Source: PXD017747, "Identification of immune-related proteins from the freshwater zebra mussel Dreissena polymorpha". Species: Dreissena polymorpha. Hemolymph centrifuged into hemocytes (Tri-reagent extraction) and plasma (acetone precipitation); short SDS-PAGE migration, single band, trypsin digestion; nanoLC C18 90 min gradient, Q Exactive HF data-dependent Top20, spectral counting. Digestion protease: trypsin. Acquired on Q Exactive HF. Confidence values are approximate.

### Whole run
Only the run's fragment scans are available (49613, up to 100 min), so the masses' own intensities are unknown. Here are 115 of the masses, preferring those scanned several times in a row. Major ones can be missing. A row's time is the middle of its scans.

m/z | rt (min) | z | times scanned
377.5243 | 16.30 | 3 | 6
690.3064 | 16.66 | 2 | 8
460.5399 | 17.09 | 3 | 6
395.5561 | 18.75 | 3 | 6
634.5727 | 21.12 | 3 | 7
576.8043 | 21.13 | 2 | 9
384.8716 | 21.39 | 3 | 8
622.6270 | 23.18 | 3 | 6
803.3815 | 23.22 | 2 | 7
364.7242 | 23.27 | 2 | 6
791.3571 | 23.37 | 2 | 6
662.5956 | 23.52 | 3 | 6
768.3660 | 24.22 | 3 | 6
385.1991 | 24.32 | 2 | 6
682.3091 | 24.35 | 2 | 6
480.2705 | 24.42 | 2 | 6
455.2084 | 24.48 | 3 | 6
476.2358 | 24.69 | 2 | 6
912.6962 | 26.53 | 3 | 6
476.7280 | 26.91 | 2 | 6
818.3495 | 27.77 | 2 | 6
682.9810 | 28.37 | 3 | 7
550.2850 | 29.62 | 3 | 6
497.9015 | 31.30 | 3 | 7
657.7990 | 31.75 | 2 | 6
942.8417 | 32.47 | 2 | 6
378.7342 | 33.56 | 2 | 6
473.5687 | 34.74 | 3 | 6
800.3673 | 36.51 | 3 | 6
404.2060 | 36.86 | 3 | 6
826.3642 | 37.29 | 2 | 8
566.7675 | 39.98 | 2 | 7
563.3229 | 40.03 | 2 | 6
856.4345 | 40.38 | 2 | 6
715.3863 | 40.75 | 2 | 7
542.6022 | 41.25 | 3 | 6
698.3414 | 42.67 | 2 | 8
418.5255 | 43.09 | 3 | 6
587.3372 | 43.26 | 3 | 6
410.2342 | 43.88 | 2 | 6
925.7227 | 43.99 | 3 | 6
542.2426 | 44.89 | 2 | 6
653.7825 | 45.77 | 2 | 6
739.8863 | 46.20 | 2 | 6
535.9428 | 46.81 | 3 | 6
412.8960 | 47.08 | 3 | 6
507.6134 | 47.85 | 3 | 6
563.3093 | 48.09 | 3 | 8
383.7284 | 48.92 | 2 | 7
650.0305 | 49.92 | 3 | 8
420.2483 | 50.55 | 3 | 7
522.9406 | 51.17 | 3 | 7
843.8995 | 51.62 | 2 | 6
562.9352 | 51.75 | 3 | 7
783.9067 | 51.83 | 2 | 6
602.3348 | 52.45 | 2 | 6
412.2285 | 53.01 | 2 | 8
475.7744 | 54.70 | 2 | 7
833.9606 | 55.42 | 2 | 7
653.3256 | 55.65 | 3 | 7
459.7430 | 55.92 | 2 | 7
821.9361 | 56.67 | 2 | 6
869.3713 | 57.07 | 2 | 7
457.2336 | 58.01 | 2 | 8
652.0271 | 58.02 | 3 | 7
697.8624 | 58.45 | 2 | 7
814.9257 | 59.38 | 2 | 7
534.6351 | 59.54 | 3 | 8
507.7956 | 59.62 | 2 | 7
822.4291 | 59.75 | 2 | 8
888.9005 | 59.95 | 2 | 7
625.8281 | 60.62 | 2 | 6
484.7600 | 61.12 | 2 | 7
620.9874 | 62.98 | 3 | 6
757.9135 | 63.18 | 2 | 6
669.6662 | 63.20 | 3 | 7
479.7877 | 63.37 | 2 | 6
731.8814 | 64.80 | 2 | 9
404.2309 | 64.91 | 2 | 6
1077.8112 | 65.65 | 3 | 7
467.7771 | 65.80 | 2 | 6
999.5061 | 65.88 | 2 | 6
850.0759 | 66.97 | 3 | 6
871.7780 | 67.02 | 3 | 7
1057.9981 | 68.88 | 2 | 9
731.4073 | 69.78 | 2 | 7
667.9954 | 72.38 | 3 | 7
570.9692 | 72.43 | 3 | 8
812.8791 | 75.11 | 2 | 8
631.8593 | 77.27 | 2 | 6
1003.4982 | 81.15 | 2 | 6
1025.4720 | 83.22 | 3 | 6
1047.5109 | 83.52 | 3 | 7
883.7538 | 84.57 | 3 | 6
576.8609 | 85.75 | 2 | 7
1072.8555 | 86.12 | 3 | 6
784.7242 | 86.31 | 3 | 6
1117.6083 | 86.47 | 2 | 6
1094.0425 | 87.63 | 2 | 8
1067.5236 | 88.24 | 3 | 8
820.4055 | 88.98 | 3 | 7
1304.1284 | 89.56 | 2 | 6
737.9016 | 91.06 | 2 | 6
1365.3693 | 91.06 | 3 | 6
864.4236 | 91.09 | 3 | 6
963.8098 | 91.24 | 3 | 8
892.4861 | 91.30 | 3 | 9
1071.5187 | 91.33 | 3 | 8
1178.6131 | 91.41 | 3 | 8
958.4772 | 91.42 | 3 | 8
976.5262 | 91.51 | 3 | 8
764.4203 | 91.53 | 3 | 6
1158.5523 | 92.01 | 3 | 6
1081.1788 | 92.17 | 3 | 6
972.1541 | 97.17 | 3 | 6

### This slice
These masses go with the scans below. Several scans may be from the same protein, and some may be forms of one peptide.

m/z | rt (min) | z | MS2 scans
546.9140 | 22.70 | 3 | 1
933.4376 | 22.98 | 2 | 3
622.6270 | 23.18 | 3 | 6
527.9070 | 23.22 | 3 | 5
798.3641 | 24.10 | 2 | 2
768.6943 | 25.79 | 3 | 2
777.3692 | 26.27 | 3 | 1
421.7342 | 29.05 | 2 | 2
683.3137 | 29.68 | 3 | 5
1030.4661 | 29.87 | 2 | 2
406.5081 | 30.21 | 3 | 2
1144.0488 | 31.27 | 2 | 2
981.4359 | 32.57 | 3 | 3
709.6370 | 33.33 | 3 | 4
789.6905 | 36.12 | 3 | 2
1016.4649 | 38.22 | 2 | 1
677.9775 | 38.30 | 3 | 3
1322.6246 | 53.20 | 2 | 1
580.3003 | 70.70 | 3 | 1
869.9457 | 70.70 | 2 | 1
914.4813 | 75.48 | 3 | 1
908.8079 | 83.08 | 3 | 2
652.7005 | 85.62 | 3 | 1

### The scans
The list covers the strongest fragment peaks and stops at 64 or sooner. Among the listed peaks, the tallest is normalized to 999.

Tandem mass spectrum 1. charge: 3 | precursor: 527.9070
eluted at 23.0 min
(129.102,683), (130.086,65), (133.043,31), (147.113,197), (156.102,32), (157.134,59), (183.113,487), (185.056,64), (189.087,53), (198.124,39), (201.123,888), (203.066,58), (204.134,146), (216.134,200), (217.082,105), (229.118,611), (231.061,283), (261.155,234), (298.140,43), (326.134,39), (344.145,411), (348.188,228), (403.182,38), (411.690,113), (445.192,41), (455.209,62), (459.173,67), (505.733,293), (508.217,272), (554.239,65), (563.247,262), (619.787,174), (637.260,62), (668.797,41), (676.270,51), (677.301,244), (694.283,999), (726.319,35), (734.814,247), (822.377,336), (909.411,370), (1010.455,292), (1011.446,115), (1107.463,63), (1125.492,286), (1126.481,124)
Best hit: LDDLDTSKGEC[+57.0215]SGGK (near certain)
Peak annotations: 129.10 [y1-18], 130.09 [y1-17], 133.04 [immonium C(cam)], 147.11 [y1], 189.09 [internal TS], 198.12 [internal SK-18], 201.12 [a2], 203.07 [internal DD-28], 204.13 [y2], 216.13 [internal SK], 217.08 [internal DT], 229.12 [b2], 231.06 [internal DD], 261.16 [y3], 326.13 [b3-18], 344.15 [b3], 348.19 [y4], 403.18 [y8-17^2+], 411.69 [y8^2+], 445.19 [internal DLDT], 455.21 [y9^2+], 459.17 [internal DDLD], 505.73 [y10^2+], 508.22 [y5], 563.25 [y11^2+], 619.79 [y12^2+], 637.26 [y6], 676.27 [y7-18], 677.30 [y13^2+], 694.28 [y7], 734.81 [y14^2+], 822.38 [y8], 909.41 [y9], 1010.46 [y10], 1107.46 [y11-18], 1125.49 [y11]

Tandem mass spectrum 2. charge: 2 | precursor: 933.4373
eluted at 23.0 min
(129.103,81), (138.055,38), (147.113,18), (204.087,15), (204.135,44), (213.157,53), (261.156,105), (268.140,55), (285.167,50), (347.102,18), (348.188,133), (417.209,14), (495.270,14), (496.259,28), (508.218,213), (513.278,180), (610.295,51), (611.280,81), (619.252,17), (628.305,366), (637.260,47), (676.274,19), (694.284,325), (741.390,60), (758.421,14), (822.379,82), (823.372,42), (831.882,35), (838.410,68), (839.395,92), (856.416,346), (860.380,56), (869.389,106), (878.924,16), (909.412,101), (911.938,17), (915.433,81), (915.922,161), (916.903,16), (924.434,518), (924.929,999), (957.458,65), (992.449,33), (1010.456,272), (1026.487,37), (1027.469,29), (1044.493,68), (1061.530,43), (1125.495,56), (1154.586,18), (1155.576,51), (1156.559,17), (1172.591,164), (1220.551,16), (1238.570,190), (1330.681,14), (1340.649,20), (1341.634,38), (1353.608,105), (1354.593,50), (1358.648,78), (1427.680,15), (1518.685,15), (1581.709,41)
Relative to scan 1, the neutral mass is about 284.16 Da heavier. The peaks in common include scan 1's y4, y5, y6, y7, y8, y9, y10 and y11. Moved by the same mass: that scan's b2 to 513.28 (b4 here), b3 to 628.31 (b5 here).
Best hit: QRLDDLDTSKGEC[+57.0215]SGGK (near certain)
Peak annotations: 129.10 [y1-18], 147.11 [y1], 204.14 [y2], 261.16 [y3], 268.14 [b2-17], 285.17 [b2], 347.10 [internal GEC[+57.0215]], 348.19 [y4], 495.27 [b4-18], 508.22 [y5], 513.28 [b4], 610.30 [b5-18], 611.28 [b5-17], 619.25 [y6-18], 628.31 [b5], 637.26 [y6], 676.27 [y7-18], 694.28 [y7], 741.39 [b6], 822.38 [y8], 831.88 [b15^2+], 838.41 [b7-18], 839.40 [b7-17], 856.42 [b7], 860.38 [b16^2+], 909.41 [y9], 924.43 [parent-18^2+], 924.93 [parent-17^2+], 957.46 [b8], 992.45 [y10-18], 1010.46 [y10], 1026.49 [b9-18], 1027.47 [b9-17], 1044.49 [b9], 1125.50 [y11], 1154.59 [b10-18], 1155.58 [b10-17], 1172.59 [b10], 1220.55 [y12-18], 1238.57 [y12], 1340.65 [b12-18], 1341.63 [b12-17], 1353.61 [y13], 1358.65 [b12], 1518.69 [b13], 1581.71 [y15]

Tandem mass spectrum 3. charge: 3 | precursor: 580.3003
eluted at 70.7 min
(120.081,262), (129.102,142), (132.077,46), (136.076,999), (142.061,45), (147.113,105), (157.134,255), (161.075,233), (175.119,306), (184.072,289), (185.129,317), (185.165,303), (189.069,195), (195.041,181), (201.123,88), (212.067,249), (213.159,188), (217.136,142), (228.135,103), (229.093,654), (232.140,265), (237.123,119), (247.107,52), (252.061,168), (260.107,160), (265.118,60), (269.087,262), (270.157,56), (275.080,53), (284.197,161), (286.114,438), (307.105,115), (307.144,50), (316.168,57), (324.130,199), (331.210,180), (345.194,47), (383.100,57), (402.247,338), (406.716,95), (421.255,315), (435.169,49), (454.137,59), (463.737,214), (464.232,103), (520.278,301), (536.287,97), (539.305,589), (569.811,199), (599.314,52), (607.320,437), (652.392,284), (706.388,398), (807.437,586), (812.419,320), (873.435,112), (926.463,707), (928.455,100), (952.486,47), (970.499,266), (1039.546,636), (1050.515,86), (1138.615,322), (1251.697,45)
Best hit: NNGMAIVLNC[+57.0215]IHAVGR (near certain)
Peak annotations: 157.13 [internal AI-28], 175.12 [y1], 185.13 [internal AI], 185.17 [internal IV-28], 212.07 [b2-17], 213.16 [internal IV], 228.14 [internal LN], 229.09 [b2], 232.14 [y2], 260.11 [internal GMA], 269.09 [b3-17], 270.16 [y5^2+], 275.08 [internal NC[+57.0215]], 284.20 [internal AIV], 286.11 [b3], 316.17 [internal MAI], 331.21 [y3], 402.25 [y4], 406.72 [y7^2+], 463.74 [y8^2+], 520.28 [y9^2+], 539.31 [y5], 569.81 [y10^2+], 652.39 [y6], 812.42 [y7], 926.46 [y8], 1039.55 [y9], 1138.62 [y10], 1251.70 [y11]
Likely interfering peptide: GMYTVADFVR, charge 2, m/z 579.78; its peaks: 189.07 [b2], 421.26 [y3], 536.29 [y4], 607.32 [y5], 706.39 [y6], 807.44 [y7], 970.50 [y8]

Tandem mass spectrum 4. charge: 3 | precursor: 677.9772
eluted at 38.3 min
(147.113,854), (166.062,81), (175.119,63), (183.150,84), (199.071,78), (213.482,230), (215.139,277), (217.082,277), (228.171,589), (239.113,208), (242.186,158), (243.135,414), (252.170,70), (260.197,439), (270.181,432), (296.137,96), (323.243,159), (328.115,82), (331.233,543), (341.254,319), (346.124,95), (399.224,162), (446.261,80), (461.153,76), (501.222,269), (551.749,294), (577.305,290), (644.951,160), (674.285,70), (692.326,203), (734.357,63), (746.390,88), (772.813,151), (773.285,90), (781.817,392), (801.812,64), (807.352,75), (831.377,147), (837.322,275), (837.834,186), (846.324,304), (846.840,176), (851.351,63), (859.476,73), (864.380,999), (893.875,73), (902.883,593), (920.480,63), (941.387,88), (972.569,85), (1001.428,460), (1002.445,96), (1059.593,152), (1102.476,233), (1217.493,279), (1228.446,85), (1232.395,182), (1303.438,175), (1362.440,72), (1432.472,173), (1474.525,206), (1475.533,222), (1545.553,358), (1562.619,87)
Best hit: VKLESQ[+0.9840]EDTHGDDMDALK (very likely)
Peak annotations: 147.11 [y1], 199.07 [internal ES-18], 215.14 [internal LE-28], 217.08 [internal ES], 228.17 [b2], 239.11 [internal TH], 242.19 [y2-18], 243.14 [internal LE], 260.20 [y2], 296.14 [internal THG], 323.24 [b3-18], 328.12 [internal ESQ[+0.9840]-18], 331.23 [y3], 341.25 [b3], 346.12 [internal ESQ[+0.9840]], 446.26 [y4], 461.15 [internal SQ[+0.9840]ED], 501.22 [y9^2+], 551.75 [y10^2+], 577.31 [y5], 644.95 [y17^3+], 692.33 [y6], 772.81 [y14-18^2+], 781.82 [y14^2+], 807.35 [y7], 837.32 [y15-18^2+], 837.83 [y15-17^2+], 846.32 [y15^2+], 851.35 [b15^2+], 864.38 [y8], 893.88 [y16-18^2+], 902.88 [y16^2+], 1001.43 [y9], 1102.48 [y10], 1217.49 [y11], 1562.62 [y14]

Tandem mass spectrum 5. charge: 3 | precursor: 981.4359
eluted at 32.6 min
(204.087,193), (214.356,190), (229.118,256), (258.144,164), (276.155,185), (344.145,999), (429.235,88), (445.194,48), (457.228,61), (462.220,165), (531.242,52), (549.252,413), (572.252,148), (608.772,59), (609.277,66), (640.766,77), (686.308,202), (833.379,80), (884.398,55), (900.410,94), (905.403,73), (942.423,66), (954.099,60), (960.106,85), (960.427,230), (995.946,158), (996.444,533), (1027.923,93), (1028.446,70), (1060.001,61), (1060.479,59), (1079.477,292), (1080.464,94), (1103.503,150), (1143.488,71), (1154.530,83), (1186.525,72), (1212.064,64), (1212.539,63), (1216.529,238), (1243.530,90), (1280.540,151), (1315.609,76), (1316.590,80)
Against scan 1, this peptide measures about 1360.59 Da heavier. Shared peaks include scan 1's b2 and b3. Moved by the same mass, divided by the ion's charge: scan 1's y11^2+ to 1243.53 (y22^2+ here).
Best hit: LDDLDTSKGEC[+57.0215]SGGKVHM[+15.9949]YFHSGEEK (near certain)
Peak annotations: 229.12 [b2], 258.14 [y2-18], 276.16 [y2], 344.15 [b3], 429.24 [a4], 445.19 [y4-17], 457.23 [b4], 462.22 [y4], 531.24 [y5-18], 549.25 [y5], 572.25 [b5], 608.77 [b11-18^2+], 609.28 [b11-18^2+ M+1], 640.77 [y10^2+], 686.31 [y6], 833.38 [y7], 900.41 [b17^2+], 905.40 [y24^3+], 960.11 [parent-64^3+], 996.44 [y8], 1027.92 [y18^2+], 1079.48 [y9-64], 1143.49 [y9], 1216.53 [b11-18], 1243.53 [y22^2+], 1280.54 [y10], 1315.61 [y11-64]

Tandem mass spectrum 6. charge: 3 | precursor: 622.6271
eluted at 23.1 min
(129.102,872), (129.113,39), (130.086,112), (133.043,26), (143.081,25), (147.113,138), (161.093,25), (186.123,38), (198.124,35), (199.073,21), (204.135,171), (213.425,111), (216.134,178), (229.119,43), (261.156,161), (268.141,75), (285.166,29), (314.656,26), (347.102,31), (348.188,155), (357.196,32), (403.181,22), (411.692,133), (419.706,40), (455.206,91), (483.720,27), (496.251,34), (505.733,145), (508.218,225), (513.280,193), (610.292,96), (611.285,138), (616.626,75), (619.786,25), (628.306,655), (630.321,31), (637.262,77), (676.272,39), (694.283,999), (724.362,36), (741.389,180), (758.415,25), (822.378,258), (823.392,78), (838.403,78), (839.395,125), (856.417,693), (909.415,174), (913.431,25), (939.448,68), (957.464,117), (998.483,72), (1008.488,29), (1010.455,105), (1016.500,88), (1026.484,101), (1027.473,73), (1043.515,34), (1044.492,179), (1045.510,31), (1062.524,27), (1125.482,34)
The same neutral mass as scan 2, at another charge and at about the same time. Shared peaks include that scan's y4, y5, y6, y7, y8, y9, y10 and y11.
Best hit: QRLDDLDTSKGEC[+57.0215]SGGK (near certain)
Peak annotations: 129.10 [y1-18], 129.11 [immonium R], 130.09 [y1-17], 133.04 [immonium C(cam)], 147.11 [y1], 186.12 [y2-18], 198.12 [internal SK-18], 204.14 [y2], 216.13 [internal SK], 229.12 [internal LD], 261.16 [y3], 268.14 [b2-17], 285.17 [b2], 314.66 [b5^2+], 347.10 [internal GEC[+57.0215]], 348.19 [y4], 403.18 [y8-17^2+], 411.69 [y8^2+], 419.71 [b7-18^2+], 455.21 [y9^2+], 496.25 [b4-17], 505.73 [y10^2+], 508.22 [y5], 513.28 [b4], 610.29 [b5-18], 611.29 [b5-17], 616.63 [parent-18^3+], 619.79 [y12^2+], 628.31 [b5], 637.26 [y6], 676.27 [y7-18], 694.28 [y7], 724.36 [b6-17], 741.39 [b6], 822.38 [y8], 838.40 [b7-18], 839.40 [b7-17], 856.42 [b7], 909.42 [y9], 939.45 [b8-18], 957.46 [b8], 1010.46 [y10], 1016.50 [a9], 1026.48 [b9-18], 1027.47 [b9-17], 1044.49 [b9], 1125.48 [y11]

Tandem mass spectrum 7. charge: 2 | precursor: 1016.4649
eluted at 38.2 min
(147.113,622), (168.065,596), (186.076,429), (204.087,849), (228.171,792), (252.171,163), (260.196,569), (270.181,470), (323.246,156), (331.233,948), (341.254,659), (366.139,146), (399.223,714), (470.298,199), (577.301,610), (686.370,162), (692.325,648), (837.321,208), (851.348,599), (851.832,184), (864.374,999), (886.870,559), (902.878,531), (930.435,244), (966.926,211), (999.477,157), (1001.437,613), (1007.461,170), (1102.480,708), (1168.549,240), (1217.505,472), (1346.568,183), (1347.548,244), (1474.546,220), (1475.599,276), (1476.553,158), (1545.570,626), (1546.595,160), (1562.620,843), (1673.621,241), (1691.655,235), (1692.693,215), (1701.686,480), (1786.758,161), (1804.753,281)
The same neutral mass as scan 4, at another charge and at about the same time. The peaks in common include scan 4's y5, y6, y8, y9, y10, y11, y14 and y16^2+.
Best hit: VKLESQ[+0.9840]EDTHGDDMDALK (near certain)
Peak annotations: 147.11 [y1], 228.17 [b2], 260.20 [y2], 323.25 [b3-18], 331.23 [y3], 341.25 [b3], 470.30 [b4], 577.30 [y5], 686.37 [b6], 692.33 [y6], 837.32 [y15-18^2+], 851.35 [b15^2+], 864.37 [y8], 886.87 [b16^2+], 902.88 [y16^2+], 930.44 [b8], 966.93 [y17^2+], 1001.44 [y9], 1007.46 [parent-18^2+], 1102.48 [y10], 1168.55 [b10], 1217.51 [y11], 1475.60 [y13], 1562.62 [y14], 1691.66 [y15], 1701.69 [b15], 1786.76 [y16-18], 1804.75 [y16]

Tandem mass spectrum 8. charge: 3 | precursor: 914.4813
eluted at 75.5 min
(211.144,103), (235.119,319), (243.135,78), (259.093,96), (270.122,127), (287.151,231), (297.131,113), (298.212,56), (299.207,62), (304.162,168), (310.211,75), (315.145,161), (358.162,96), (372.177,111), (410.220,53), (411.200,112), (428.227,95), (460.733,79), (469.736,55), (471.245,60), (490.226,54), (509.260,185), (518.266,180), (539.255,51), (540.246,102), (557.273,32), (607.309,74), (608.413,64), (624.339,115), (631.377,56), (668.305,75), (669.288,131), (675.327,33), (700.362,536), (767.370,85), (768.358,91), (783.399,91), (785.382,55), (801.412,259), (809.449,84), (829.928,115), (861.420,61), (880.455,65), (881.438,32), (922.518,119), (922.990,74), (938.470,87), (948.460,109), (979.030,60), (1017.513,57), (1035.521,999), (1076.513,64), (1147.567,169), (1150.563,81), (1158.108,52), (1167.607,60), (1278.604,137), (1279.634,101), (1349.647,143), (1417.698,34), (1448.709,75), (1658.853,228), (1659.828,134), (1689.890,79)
Best hit: QWIEEVLGKPLVAGADPHTPLGEER (near certain)
Peak annotations: 211.14 [internal PL], 235.12 [internal PH], 243.14 [internal IE], 259.09 [internal EE], 287.15 [a2], 299.21 [internal LGK], 304.16 [y2], 310.21 [internal PLV], 315.15 [b2], 358.16 [internal EEV], 372.18 [internal IEE], 410.22 [b3-18], 411.20 [b3-17], 428.23 [b3], 460.73 [y8-18^2+], 469.74 [y8^2+], 471.25 [internal IEEV], 490.23 [y4], 509.26 [y9-18^2+], 518.27 [y9^2+], 540.25 [b4-17], 557.27 [b4], 668.31 [b5-18], 669.29 [b5-17], 675.33 [y13^2+], 700.36 [y6], 767.37 [b6-18], 768.36 [b6-17], 783.40 [y7-18], 785.38 [b6], 801.41 [y7], 829.93 [y16^2+], 880.46 [b7-18], 881.44 [b7-17], 938.47 [y8], 979.03 [y19^2+], 1017.51 [y9-18], 1035.52 [y9], 1278.60 [y12], 1349.65 [y13], 1448.71 [y14], 1658.85 [y16], 1689.89 [b16-17]

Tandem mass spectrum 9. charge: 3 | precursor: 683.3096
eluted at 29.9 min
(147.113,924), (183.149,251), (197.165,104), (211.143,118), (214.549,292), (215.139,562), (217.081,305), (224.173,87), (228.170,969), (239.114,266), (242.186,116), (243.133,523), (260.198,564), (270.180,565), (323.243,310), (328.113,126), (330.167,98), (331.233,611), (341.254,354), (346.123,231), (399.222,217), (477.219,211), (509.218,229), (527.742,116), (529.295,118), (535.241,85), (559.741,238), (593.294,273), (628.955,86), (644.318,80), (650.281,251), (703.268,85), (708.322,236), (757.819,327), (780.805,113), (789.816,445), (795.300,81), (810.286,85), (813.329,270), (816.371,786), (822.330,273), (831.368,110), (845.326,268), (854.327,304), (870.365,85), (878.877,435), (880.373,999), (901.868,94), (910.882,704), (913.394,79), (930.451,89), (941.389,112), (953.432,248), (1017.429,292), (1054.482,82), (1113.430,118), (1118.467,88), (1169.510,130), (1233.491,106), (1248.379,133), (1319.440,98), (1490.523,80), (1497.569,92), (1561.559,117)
Against scan 7, this peptide measures about 15.99 Da heavier. The peaks in common include scan 7's b2, b3, b8, y1, y2 and y3. Moved by the same mass: that scan's y5 to 593.29, y6 to 708.32, y8 to 880.37, y9 to 1017.43, y10 to 1118.47.
Best hit: VKLESQ[+0.9840]EDTHGDDM[+15.9949]DALK (very likely)
Peak annotations: 147.11 [y1], 211.14 [b2-17], 215.14 [internal LE-28], 217.08 [internal ES], 228.17 [b2], 239.11 [internal TH], 242.19 [y2-18], 243.13 [internal LE], 260.20 [y2], 323.24 [b3-18], 328.11 [internal ESQ[+0.9840]-18], 330.17 [internal LES], 331.23 [y3], 341.25 [b3], 346.12 [internal ESQ[+0.9840]], 477.22 [y9-64^2+], 509.22 [y9^2+], 527.74 [y10-64^2+], 529.30 [y5-64], 559.74 [y10^2+], 593.29 [y5], 650.28 [y17^3+], 708.32 [y6], 757.82 [y14-64^2+], 780.81 [y14-18^2+], 789.82 [y14^2+], 816.37 [y8-64], 845.33 [y15-18^2+], 854.33 [y15^2+], 878.88 [y16-64^2+], 880.37 [y8], 901.87 [y16-18^2+], 910.88 [y16^2+], 930.45 [b8], 953.43 [y9-64], 1017.43 [y9], 1054.48 [y10-64], 1118.47 [y10], 1169.51 [y11-64], 1233.49 [y11]

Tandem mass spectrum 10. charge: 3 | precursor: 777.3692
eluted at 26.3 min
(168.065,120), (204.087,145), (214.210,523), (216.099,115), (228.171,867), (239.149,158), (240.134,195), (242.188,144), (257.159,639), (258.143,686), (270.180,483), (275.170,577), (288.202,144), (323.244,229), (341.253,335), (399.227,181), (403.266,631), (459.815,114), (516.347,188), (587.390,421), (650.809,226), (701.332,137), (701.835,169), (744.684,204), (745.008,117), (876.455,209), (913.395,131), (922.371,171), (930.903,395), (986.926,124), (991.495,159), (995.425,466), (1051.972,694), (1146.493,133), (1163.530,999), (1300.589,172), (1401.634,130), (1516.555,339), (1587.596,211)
Best hit: not identified

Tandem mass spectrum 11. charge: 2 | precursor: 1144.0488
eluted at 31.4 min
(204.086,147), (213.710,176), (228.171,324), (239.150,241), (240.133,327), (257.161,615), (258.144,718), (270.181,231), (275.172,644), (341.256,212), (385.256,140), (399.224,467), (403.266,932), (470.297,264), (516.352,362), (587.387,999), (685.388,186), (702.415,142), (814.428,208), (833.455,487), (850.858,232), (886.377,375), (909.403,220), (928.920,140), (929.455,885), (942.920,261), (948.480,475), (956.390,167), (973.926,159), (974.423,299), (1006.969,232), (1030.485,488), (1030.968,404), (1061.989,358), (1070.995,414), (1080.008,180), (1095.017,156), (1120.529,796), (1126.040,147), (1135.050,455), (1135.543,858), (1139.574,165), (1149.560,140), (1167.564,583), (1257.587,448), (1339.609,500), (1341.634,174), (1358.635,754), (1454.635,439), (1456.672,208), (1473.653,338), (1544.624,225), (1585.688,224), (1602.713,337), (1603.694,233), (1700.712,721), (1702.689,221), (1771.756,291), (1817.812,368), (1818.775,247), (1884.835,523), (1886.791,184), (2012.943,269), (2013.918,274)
Relative to scan 7, the neutral mass is about 255.17 Da heavier. The peaks in common include scan 7's b2, b3 and b4. Shifted by that mass: scan 7's y14 to 1817.81 (y16 here).
Best hit: VKLESQEDTHGDDMDALKQK (very likely); alternatively KVLESQEDTHGDDMDALKQK (long shot)
The peaks leave doubt about the order of one residue pair.
Peak annotations for the leading candidate: 228.17 [b2], 257.16 [y2-18], 258.14 [y2-17], 275.17 [y2], 341.26 [b3], 385.26 [y3-18], 403.27 [y3], 470.30 [b4], 516.35 [y4], 587.39 [y5], 685.39 [b6], 702.42 [y6], 814.43 [b7], 833.46 [y7], 850.86 [b15^2+], 886.38 [b16^2+], 909.40 [y16^2+], 929.46 [b8], 942.92 [b17^2+], 948.48 [y8], 973.93 [y17^2+], 974.42 [y17^2+ M+1], 1006.97 [b18^2+], 1061.99 [b19-18^2+], 1071.00 [b19^2+], 1120.53 [y10], 1135.05 [parent-18^2+], 1135.54 [parent-17^2+], 1139.57 [a10], 1149.56 [b10-18], 1167.56 [b10], 1257.59 [y11], 1339.61 [b12], 1358.64 [y12], 1454.64 [b13], 1473.65 [y13], 1585.69 [b14], 1602.71 [y14], 1700.71 [b15], 1771.76 [b16], 1817.81 [y16], 1884.84 [b17], 2012.94 [b18]

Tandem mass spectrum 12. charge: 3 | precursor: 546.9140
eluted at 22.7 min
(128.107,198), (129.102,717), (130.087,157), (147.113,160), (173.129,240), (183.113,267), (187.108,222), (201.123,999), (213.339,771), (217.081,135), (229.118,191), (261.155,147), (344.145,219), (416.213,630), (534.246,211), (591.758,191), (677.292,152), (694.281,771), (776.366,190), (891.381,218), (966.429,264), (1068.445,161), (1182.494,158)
Relative to scan 1, the neutral mass is about 57.02 Da heavier. The peaks in common include that scan's b2, b3, y1, y3 and y7. Moved by the same mass, divided by the ion's charge: that scan's y9 to 966.43, y10^2+ to 534.25, y11 to 1182.49, y11^2+ to 591.76.
Best hit: LDDLDTSK[+57.0215]GEC[+57.0215]SGGK (likely)
Peak annotations: 129.10 [y1-18], 130.09 [y1-17], 147.11 [y1], 187.11 [y2-17], 201.12 [a2], 217.08 [internal DT], 229.12 [b2], 261.16 [y3], 344.15 [b3], 534.25 [y10^2+], 591.76 [y11^2+], 694.28 [y7], 966.43 [y9], 1182.49 [y11]

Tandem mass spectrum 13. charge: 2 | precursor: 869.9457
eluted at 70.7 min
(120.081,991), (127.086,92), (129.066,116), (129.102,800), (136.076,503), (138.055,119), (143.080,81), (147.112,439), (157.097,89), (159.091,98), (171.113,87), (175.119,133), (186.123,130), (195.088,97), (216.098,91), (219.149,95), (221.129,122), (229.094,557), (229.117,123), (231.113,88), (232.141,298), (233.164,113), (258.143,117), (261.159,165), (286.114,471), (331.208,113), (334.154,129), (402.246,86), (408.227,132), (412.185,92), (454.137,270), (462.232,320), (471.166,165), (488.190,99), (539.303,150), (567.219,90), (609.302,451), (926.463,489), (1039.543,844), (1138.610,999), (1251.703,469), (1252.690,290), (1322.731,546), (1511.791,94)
Same neutral mass as scan 3, in a different charge state and at about the same time. The peaks in common include that scan's y2, y3, y4, y5, y8, y9, y10 and y11.
Best hit: NNGMAIVLNC[+57.0215]IHAVGR (near certain)
Peak annotations: 129.10 [internal VG-28], 157.10 [internal VG], 171.11 [internal AV], 175.12 [y1], 229.09 [b2], 232.14 [y2], 286.11 [b3], 331.21 [y3], 402.25 [y4], 471.17 [b5-17], 488.19 [b5], 539.30 [y5], 926.46 [y8], 1039.54 [y9], 1138.61 [y10], 1251.70 [y11], 1322.73 [y12]

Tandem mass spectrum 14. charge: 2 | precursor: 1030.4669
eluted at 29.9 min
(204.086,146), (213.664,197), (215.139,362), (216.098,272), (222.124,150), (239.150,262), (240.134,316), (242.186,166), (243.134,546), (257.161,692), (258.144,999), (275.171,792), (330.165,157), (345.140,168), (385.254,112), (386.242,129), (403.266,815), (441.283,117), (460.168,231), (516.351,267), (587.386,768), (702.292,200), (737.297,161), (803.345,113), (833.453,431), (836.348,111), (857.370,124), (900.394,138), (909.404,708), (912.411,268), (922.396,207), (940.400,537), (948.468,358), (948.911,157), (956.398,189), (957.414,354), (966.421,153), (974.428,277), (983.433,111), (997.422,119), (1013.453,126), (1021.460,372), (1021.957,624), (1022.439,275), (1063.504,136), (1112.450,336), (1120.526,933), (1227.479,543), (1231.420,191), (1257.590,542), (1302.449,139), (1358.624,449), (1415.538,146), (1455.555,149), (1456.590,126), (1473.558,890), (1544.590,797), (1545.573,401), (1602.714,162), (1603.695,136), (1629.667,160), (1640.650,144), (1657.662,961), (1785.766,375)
Relative to scan 11, this peptide measures about 227.16 Da lighter. Shared peaks include that scan's y5, y7, y8, y10, y11, y12, y14 and y16^2+. Shifted by that mass: that scan's b4 to 243.13 (b2 here), b8 to 702.29 (b6 here), b10 to 940.40 (b8 here), b12 to 1112.45 (b10 here), b13 to 1227.48 (b11 here).
Best hit: LESQEDTHGDDMDALKQK (near certain)
Peak annotations: 215.14 [a2], 216.10 [internal SQ], 242.19 [internal LK], 243.13 [b2], 257.16 [y2-18], 258.14 [y2-17], 275.17 [y2], 330.17 [b3], 345.14 [internal ESQ], 385.25 [y3-18], 386.24 [y3-17], 403.27 [y3], 441.28 [internal ALKQ], 460.17 [internal SQED], 516.35 [y4], 587.39 [y5], 702.29 [b6], 803.35 [b7], 833.45 [y7], 857.37 [y15-17^2+], 900.39 [y16-18^2+], 909.40 [y16^2+], 912.41 [a8], 922.40 [b8-18], 940.40 [b8], 948.47 [y8], 948.91 [b17-17^2+], 957.41 [b17^2+], 997.42 [b9], 1021.46 [parent-18^2+], 1021.96 [parent-17^2+], 1063.50 [y9], 1112.45 [b10], 1120.53 [y10], 1227.48 [b11], 1257.59 [y11], 1358.62 [y12], 1455.56 [b13-18], 1473.56 [b13], 1544.59 [b14], 1602.71 [y14], 1629.67 [a15], 1640.65 [b15-17], 1657.66 [b15], 1785.77 [b16]

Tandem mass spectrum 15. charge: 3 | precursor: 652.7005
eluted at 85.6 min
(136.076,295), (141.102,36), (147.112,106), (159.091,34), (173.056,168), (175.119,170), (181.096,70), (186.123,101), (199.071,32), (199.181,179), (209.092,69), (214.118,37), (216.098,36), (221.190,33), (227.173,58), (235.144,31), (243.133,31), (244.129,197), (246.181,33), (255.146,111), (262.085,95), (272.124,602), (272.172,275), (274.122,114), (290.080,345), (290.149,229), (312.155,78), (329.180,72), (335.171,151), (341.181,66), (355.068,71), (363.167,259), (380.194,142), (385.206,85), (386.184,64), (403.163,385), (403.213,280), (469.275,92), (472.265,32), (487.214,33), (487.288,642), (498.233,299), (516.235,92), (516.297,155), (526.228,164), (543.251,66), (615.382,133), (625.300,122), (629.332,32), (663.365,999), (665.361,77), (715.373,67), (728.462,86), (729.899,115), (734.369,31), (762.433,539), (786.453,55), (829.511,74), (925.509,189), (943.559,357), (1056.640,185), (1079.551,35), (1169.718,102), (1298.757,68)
Best hit: DGVLLC[+57.0215]ELINTLKPGSVK (near certain)
Peak annotations: 147.11 [y1], 173.06 [b2], 235.14 [y5-18^2+], 244.13 [a3], 246.18 [y2], 272.12 [b3], 329.18 [internal INT], 341.18 [internal PGSV], 385.21 [b4], 403.16 [internal LC[+57.0215]E], 469.28 [y5-18], 487.29 [y5], 615.38 [y6], 728.46 [y7], 729.90 [y13^2+], 786.45 [y14^2+], 829.51 [y8], 943.56 [y9], 1056.64 [y10], 1169.72 [y11], 1298.76 [y12]

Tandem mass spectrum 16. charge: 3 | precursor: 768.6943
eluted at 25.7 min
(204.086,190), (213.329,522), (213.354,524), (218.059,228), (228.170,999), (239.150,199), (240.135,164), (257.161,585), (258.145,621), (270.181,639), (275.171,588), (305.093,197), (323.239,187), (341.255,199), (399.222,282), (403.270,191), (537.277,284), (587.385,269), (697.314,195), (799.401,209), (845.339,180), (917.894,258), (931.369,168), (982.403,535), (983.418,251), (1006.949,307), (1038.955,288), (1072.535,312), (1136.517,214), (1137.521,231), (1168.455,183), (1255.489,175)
Against scan 9, this peptide measures about 256.15 Da heavier. Recurring here: scan 9's b2 and b3. Shifted by that mass, divided by the ion's charge: that scan's y1 to 403.27 (y3 here), y3 to 587.39 (y5 here), y8 to 1136.52 (y10 here), y14^2+ to 917.89 (y16^2+ here), y15^2+ to 982.40 (y17^2+ here).
Best hit: VKLESQ[+0.9840]EDTHGDDM[+15.9949]DALKQK (likely)
Peak annotations: 228.17 [b2], 257.16 [y2-18], 258.15 [y2-17], 275.17 [y2], 323.24 [b3-18], 341.26 [b3], 403.27 [y3], 587.39 [y5], 917.89 [y16^2+], 982.40 [y17^2+], 1006.95 [b18-17^2+], 1038.96 [y18^2+], 1136.52 [y10], 1137.52 [y10 M+1]

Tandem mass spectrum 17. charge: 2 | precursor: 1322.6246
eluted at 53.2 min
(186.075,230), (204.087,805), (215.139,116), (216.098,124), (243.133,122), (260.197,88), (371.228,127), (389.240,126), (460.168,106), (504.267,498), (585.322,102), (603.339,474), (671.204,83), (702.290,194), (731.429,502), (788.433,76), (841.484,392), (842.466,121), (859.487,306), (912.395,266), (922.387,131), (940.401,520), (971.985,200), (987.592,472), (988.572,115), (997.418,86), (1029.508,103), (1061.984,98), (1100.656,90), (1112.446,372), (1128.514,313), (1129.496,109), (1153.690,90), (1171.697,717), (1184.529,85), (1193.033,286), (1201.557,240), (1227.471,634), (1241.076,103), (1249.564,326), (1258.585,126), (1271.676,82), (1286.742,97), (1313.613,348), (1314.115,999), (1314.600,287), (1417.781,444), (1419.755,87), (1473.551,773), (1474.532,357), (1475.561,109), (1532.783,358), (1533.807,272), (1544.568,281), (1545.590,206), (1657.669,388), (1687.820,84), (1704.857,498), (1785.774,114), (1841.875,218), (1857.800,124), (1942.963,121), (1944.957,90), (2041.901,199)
Compared with scan 14, the neutral mass is about 584.32 Da heavier. Shared peaks include that scan's b8, b9, b10, b11, b13, b14, b15 and b16. Moved by the same mass, divided by the ion's charge: that scan's b17^2+ to 1249.56 (b22^2+ here), y2 to 859.49 (y7 here), y3 to 987.59 (y8 here), y4 to 1100.66 (y9 here), y5 to 1171.70 (y10 here).
Best hit: LESQEDTHGDDMDALKQKVDELK (near certain)
Peak annotations: 215.14 [a2], 216.10 [internal SQ], 243.13 [b2], 260.20 [y2], 371.23 [y3-18], 389.24 [y3], 460.17 [internal SQED], 504.27 [y4], 585.32 [y5-18], 603.34 [y5], 702.29 [b6], 731.43 [y6], 841.48 [y7-18], 842.47 [y7-17], 859.49 [y7], 922.39 [b8-18], 940.40 [b8], 971.99 [y17^2+], 987.59 [y8], 997.42 [b9], 1029.51 [y18^2+], 1061.98 [b19-18^2+], 1100.66 [y9], 1112.45 [b10], 1128.51 [b20^2+], 1153.69 [y10-18], 1171.70 [y10], 1184.53 [b21-17^2+], 1193.03 [b21^2+], 1201.56 [y21^2+], 1227.47 [b11], 1241.08 [b22-17^2+], 1249.56 [b22^2+], 1286.74 [y11], 1313.61 [parent-18^2+], 1314.12 [parent-17^2+], 1417.78 [y12], 1473.55 [b13], 1532.78 [y13], 1544.57 [b14], 1657.67 [b15], 1687.82 [y15-17], 1704.86 [y15], 1785.77 [b16], 1841.88 [y16], 1942.96 [y17], 2041.90 [b18]

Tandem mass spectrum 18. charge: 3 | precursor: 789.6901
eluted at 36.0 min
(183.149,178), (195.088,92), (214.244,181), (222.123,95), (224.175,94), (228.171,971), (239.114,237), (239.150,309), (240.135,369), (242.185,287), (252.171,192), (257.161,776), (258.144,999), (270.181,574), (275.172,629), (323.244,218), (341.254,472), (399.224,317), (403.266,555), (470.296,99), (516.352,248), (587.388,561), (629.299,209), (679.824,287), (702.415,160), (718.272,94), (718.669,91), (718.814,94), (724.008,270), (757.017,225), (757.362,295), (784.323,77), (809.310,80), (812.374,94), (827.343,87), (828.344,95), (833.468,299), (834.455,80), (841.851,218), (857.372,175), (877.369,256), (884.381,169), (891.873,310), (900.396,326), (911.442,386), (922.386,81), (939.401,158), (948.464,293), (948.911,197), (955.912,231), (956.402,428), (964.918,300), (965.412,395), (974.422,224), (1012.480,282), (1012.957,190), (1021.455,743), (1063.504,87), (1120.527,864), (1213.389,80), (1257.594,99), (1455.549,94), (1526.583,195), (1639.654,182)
Relative to scan 11, this peptide measures about 79.97 Da heavier. Shared peaks include that scan's b4, y2, y3, y4, y5, y6, y10 and y11.
Best hit: VKLES[+79.9663]QEDTHGDDMDALKQK (near certain)
Peak annotations: 195.09 [internal HG], 228.17 [b2], 239.11 [internal TH], 242.19 [internal KL], 257.16 [y2-18], 258.14 [y2-17], 275.17 [y2], 323.24 [b3-18], 341.25 [b3], 403.27 [y3], 470.30 [b4], 516.35 [y4], 587.39 [y5], 629.30 [y11^2+], 679.82 [y12^2+], 702.42 [y6], 718.81 [b13-98^2+], 841.85 [b15-98^2+], 857.37 [y15-17^2+], 877.37 [b7-17], 900.40 [y16-98^2+], 911.44 [b8-98], 964.92 [y17-98^2+], 965.41 [y17-98^2+ M+1], 1012.48 [b9-98], 1021.46 [y18-98^2+], 1063.50 [y9], 1120.53 [y10], 1257.59 [y11]

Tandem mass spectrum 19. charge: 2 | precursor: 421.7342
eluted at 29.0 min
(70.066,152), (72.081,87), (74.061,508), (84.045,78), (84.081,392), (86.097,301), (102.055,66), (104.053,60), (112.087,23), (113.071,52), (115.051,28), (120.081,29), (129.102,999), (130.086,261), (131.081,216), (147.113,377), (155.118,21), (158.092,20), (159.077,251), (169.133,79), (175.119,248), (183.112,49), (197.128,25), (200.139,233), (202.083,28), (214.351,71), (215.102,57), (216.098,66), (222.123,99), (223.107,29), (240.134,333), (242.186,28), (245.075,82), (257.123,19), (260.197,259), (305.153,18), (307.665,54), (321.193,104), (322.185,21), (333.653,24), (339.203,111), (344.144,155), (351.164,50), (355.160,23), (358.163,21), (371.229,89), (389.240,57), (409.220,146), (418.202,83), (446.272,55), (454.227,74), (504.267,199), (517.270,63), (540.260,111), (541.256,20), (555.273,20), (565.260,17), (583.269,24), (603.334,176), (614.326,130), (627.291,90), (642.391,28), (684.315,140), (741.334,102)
Compared with scan 17, the neutral mass is about 1801.78 Da lighter. The peaks in common include scan 17's y2, y3, y4 and y5.
Best hit: [-17.0265]-QKVDELK (near certain)
Peak annotations: 72.08 [immonium V], 84.05 [a1], 84.08 [immonium K-17], 86.10 [immonium L/I], 102.06 [immonium E], 129.10 [y1-18], 130.09 [y1-17], 147.11 [y1], 222.12 [b2-18], 223.11 [b2-17], 240.13 [b2], 242.19 [y2-18], 260.20 [y2], 321.19 [b3-18], 339.20 [b3], 344.14 [internal VDE], 358.16 [internal DEL], 371.23 [y3-18], 389.24 [y3], 454.23 [b4], 504.27 [y4], 555.27 [a5], 565.26 [b5-18], 583.27 [b5], 603.33 [y5]
Likely interfering peptide: TGGSMSFR, charge 2, m/z 421.69; its peaks: 159.08 [b2], 175.12 [y1], 216.10 [b3], 322.19 [y2], 409.22 [y3], 540.26 [y4], 627.29 [y5], 684.32 [y6], 741.33 [y7]

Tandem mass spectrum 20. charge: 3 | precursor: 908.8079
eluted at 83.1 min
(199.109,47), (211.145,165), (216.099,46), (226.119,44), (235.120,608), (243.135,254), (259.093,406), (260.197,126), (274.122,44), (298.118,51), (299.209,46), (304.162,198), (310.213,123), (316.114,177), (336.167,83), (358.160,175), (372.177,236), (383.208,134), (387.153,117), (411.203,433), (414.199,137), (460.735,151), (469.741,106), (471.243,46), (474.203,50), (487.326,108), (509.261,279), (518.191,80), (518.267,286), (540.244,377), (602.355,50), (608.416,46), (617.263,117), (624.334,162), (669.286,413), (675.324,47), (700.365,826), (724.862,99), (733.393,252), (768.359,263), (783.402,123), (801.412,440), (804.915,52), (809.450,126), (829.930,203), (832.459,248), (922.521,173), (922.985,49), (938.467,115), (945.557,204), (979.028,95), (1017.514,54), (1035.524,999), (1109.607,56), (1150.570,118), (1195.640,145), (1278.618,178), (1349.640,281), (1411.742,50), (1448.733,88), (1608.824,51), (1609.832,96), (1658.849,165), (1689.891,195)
Against scan 8, this peptide measures about 17.02 Da lighter. Shared peaks include that scan's y9^2+, y12, y13, y13^2+, y14, y16, y16^2+ and y19^2+. Moved by the same mass: that scan's b2 to 298.12, b3 to 411.20, b4 to 540.24, b6 to 768.36.
Best hit: [-17.0265]-QWIEEVLGKPLVAGADPHTPLGEER (near certain)
Peak annotations: 199.11 [internal TP], 211.15 [internal PL], 235.12 [internal PH], 243.14 [internal IE], 259.09 [internal EE], 298.12 [b2], 299.21 [internal LGK], 304.16 [y2], 310.21 [internal PLV], 316.11 [internal GEE], 336.17 [internal PHT], 358.16 [internal EEV], 372.18 [internal IEE], 383.21 [a3], 411.20 [b3], 460.74 [y8-18^2+], 469.74 [y8^2+], 471.24 [internal IEEV], 509.26 [y9-18^2+], 518.27 [y9^2+], 540.24 [b4], 669.29 [b5], 675.32 [y13^2+], 700.37 [y6], 724.86 [y14^2+], 768.36 [b6], 783.40 [y7-18], 801.41 [y7], 829.93 [y16^2+], 938.47 [b8], 979.03 [y19^2+], 1017.51 [y9-18], 1035.52 [y9], 1150.57 [y10], 1278.62 [y12], 1349.64 [y13], 1448.73 [y14], 1658.85 [y16], 1689.89 [b16]

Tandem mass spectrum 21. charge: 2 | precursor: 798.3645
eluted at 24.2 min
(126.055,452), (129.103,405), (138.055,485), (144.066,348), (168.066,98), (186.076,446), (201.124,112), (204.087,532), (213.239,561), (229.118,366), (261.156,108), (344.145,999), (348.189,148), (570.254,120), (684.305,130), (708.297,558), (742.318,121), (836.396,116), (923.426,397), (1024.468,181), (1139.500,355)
Relative to scan 1, the neutral mass is about 14.02 Da heavier. The peaks in common include that scan's b2, b3, y3 and y4. Shifted by that mass: scan 1's y7 to 708.30, y8 to 836.40, y9 to 923.43, y10 to 1024.47, y11 to 1139.50.
Best hit: LDDLDTSKGE[+14.0157]C[+57.0215]SGGK (very likely)
Peak annotations: 129.10 [y1-18], 201.12 [a2], 229.12 [b2], 261.16 [y3], 344.15 [b3], 348.19 [y4], 570.25 [y11^2+], 684.31 [y13^2+], 708.30 [y7], 836.40 [y8], 923.43 [y9], 1024.47 [y10], 1139.50 [y11]

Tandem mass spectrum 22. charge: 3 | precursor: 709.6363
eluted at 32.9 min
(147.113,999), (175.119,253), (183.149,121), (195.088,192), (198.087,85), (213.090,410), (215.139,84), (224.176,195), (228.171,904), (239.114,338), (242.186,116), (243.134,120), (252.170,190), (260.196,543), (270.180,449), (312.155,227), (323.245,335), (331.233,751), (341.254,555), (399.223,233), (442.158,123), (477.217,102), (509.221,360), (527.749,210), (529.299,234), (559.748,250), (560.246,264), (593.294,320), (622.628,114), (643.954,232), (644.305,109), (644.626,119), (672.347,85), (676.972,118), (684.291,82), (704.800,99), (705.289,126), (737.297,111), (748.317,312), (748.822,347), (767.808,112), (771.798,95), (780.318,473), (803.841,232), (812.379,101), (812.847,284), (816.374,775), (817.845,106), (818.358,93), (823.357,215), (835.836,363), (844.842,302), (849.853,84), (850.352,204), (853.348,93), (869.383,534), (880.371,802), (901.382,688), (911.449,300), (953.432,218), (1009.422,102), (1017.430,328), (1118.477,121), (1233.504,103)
Against scan 9, this peptide measures about 78.98 Da heavier. Recurring here: that scan's y3, y5, y8, y9, y9^2+, y10, y10^2+ and y11. Shifted by that mass: that scan's b8 to 1009.42.
Best hit: VKLES[+79.9663]QEDTHGDDM[+15.9949]DALK (very likely)
Peak annotations: 147.11 [y1], 195.09 [internal HG], 215.14 [internal LE-28], 228.17 [b2], 239.11 [internal TH], 242.19 [y2-18], 243.13 [internal LE], 260.20 [y2], 323.25 [b3-18], 331.23 [y3], 341.25 [b3], 477.22 [y9-64^2+], 509.22 [y9^2+], 529.30 [y5-64], 559.75 [y10^2+], 560.25 [y10^2+ M+1], 593.29 [y5], 676.97 [parent-98^3+], 737.30 [y13-17^2+], 767.81 [b13^2+], 780.32 [y14-98^2+], 816.37 [y8-64], 823.36 [y7], 844.84 [y15-98^2+], 849.85 [b15-98^2+], 880.37 [y8], 901.38 [y16-98^2+], 911.45 [b8-98], 953.43 [y9-64], 1009.42 [b8], 1017.43 [y9], 1118.48 [y10], 1233.50 [y11]

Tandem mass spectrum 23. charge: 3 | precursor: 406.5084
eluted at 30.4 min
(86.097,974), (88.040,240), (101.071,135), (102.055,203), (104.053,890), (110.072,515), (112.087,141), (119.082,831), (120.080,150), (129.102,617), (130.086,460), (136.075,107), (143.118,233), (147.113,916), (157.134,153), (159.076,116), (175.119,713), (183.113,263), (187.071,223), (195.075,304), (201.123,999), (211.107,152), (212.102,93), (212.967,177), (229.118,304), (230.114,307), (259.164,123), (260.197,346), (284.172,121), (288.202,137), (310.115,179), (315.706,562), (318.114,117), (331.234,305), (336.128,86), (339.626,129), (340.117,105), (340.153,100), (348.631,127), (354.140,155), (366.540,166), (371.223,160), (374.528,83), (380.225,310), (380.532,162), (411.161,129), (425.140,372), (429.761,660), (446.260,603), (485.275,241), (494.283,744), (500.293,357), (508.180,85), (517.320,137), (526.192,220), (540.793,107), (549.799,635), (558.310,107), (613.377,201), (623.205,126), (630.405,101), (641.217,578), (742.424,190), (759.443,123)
Relative to scan 4, the neutral mass is about 814.41 Da lighter. The peaks in common include scan 4's y1, y2, y3 and y4.
Best hit: DTHGDDMDALK (near certain)
Peak annotations: 86.10 [immonium L/I], 88.04 [a1], 104.05 [immonium M], 110.07 [immonium H], 129.10 [y1-18], 130.09 [y1-17], 147.11 [y1], 260.20 [y2], 310.12 [internal HGD], 318.11 [internal MDA], 331.23 [y3], 336.13 [b3-18], 354.14 [b3], 411.16 [b4], 425.14 [internal HGDD], 446.26 [y4], 508.18 [b5-18], 526.19 [b5], 623.21 [b6-18], 641.22 [b6]

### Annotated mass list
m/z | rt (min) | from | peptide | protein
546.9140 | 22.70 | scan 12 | LDDLDTSK[+57.0215]GEC[+57.0215]SGGK (uncertain) | Superoxide dismutase copper/zinc binding domain-containing protein (A0A9D4JL19), if the peptide is right
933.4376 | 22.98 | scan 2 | QRLDDLDTSKGEC[+57.0215]SGGK | Superoxide dismutase copper/zinc binding domain-containing protein (A0A9D4JL19)
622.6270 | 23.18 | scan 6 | QRLDDLDTSKGEC[+57.0215]SGGK | Superoxide dismutase copper/zinc binding domain-containing protein (A0A9D4JL19)
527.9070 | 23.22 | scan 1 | LDDLDTSKGEC[+57.0215]SGGK | Superoxide dismutase copper/zinc binding domain-containing protein (A0A9D4JL19)
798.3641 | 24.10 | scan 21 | LDDLDTSKGE[+14.0157]C[+57.0215]SGGK | Superoxide dismutase copper/zinc binding domain-containing protein (A0A9D4JL19)
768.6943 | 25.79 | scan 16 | VKLESQ[+0.9840]EDTHGDDM[+15.9949]DALKQK (uncertain) | Superoxide dismutase copper/zinc binding domain-containing protein (A0A9D4JL19), if the peptide is right
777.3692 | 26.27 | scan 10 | unassigned | -
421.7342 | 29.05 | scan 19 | [-17.0265]-QKVDELK | Superoxide dismutase copper/zinc binding domain-containing protein (A0A9D4JL19)
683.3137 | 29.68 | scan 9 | VKLESQ[+0.9840]EDTHGDDM[+15.9949]DALK | Superoxide dismutase copper/zinc binding domain-containing protein (A0A9D4JL19)
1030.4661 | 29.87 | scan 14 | LESQEDTHGDDMDALKQK | Superoxide dismutase copper/zinc binding domain-containing protein (A0A9D4JL19)
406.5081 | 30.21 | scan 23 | DTHGDDMDALK | Superoxide dismutase copper/zinc binding domain-containing protein (A0A9D4JL19)
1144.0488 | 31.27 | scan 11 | VKLESQEDTHGDDMDALKQK | Superoxide dismutase copper/zinc binding domain-containing protein (A0A9D4JL19)
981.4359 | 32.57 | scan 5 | LDDLDTSKGEC[+57.0215]SGGKVHM[+15.9949]YFHSGEEK | Superoxide dismutase copper/zinc binding domain-containing protein (A0A9D4JL19)
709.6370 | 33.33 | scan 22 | VKLES[+79.9663]QEDTHGDDM[+15.9949]DALK | Superoxide dismutase copper/zinc binding domain-containing protein (A0A9D4JL19)
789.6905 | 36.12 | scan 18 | VKLES[+79.9663]QEDTHGDDMDALKQK | Superoxide dismutase copper/zinc binding domain-containing protein (A0A9D4JL19)
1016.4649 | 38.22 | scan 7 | VKLESQ[+0.9840]EDTHGDDMDALK | Superoxide dismutase copper/zinc binding domain-containing protein (A0A9D4JL19)
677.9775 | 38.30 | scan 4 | VKLESQ[+0.9840]EDTHGDDMDALK | Superoxide dismutase copper/zinc binding domain-containing protein (A0A9D4JL19)
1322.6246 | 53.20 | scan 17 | LESQEDTHGDDMDALKQKVDELK | Superoxide dismutase copper/zinc binding domain-containing protein (A0A9D4JL19)
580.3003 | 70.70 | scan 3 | NNGMAIVLNC[+57.0215]IHAVGR | Transgelin (A0A9D4H5V8)
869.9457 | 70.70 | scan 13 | NNGMAIVLNC[+57.0215]IHAVGR | Transgelin (A0A9D4H5V8)
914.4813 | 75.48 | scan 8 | QWIEEVLGKPLVAGADPHTPLGEER | Transgelin (A0A9D4H5V8)
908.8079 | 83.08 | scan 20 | [-17.0265]-QWIEEVLGKPLVAGADPHTPLGEER | Transgelin (A0A9D4H5V8)
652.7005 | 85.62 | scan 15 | DGVLLC[+57.0215]ELINTLKPGSVK | Transgelin (A0A9D4H5V8)

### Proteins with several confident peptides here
- Scans 1, 2, 4, 5, 6, 7, 9, 11, 14, 17, 18, 19, 21, 22 and 23: 9 peptides of Superoxide dismutase copper/zinc binding domain-containing protein (DPMN_117744, A0A9D4JL19). These scans cover residues 36-88 of its 268 residues. Scans 12 and 16 may belong here too.
- Scans 3, 8, 13, 15 and 20: 3 peptides of Transgelin (DPMN_103316, A0A9D4H5V8). These scans cover residues 32-56, 63-80 and 126-141 of its 202 residues.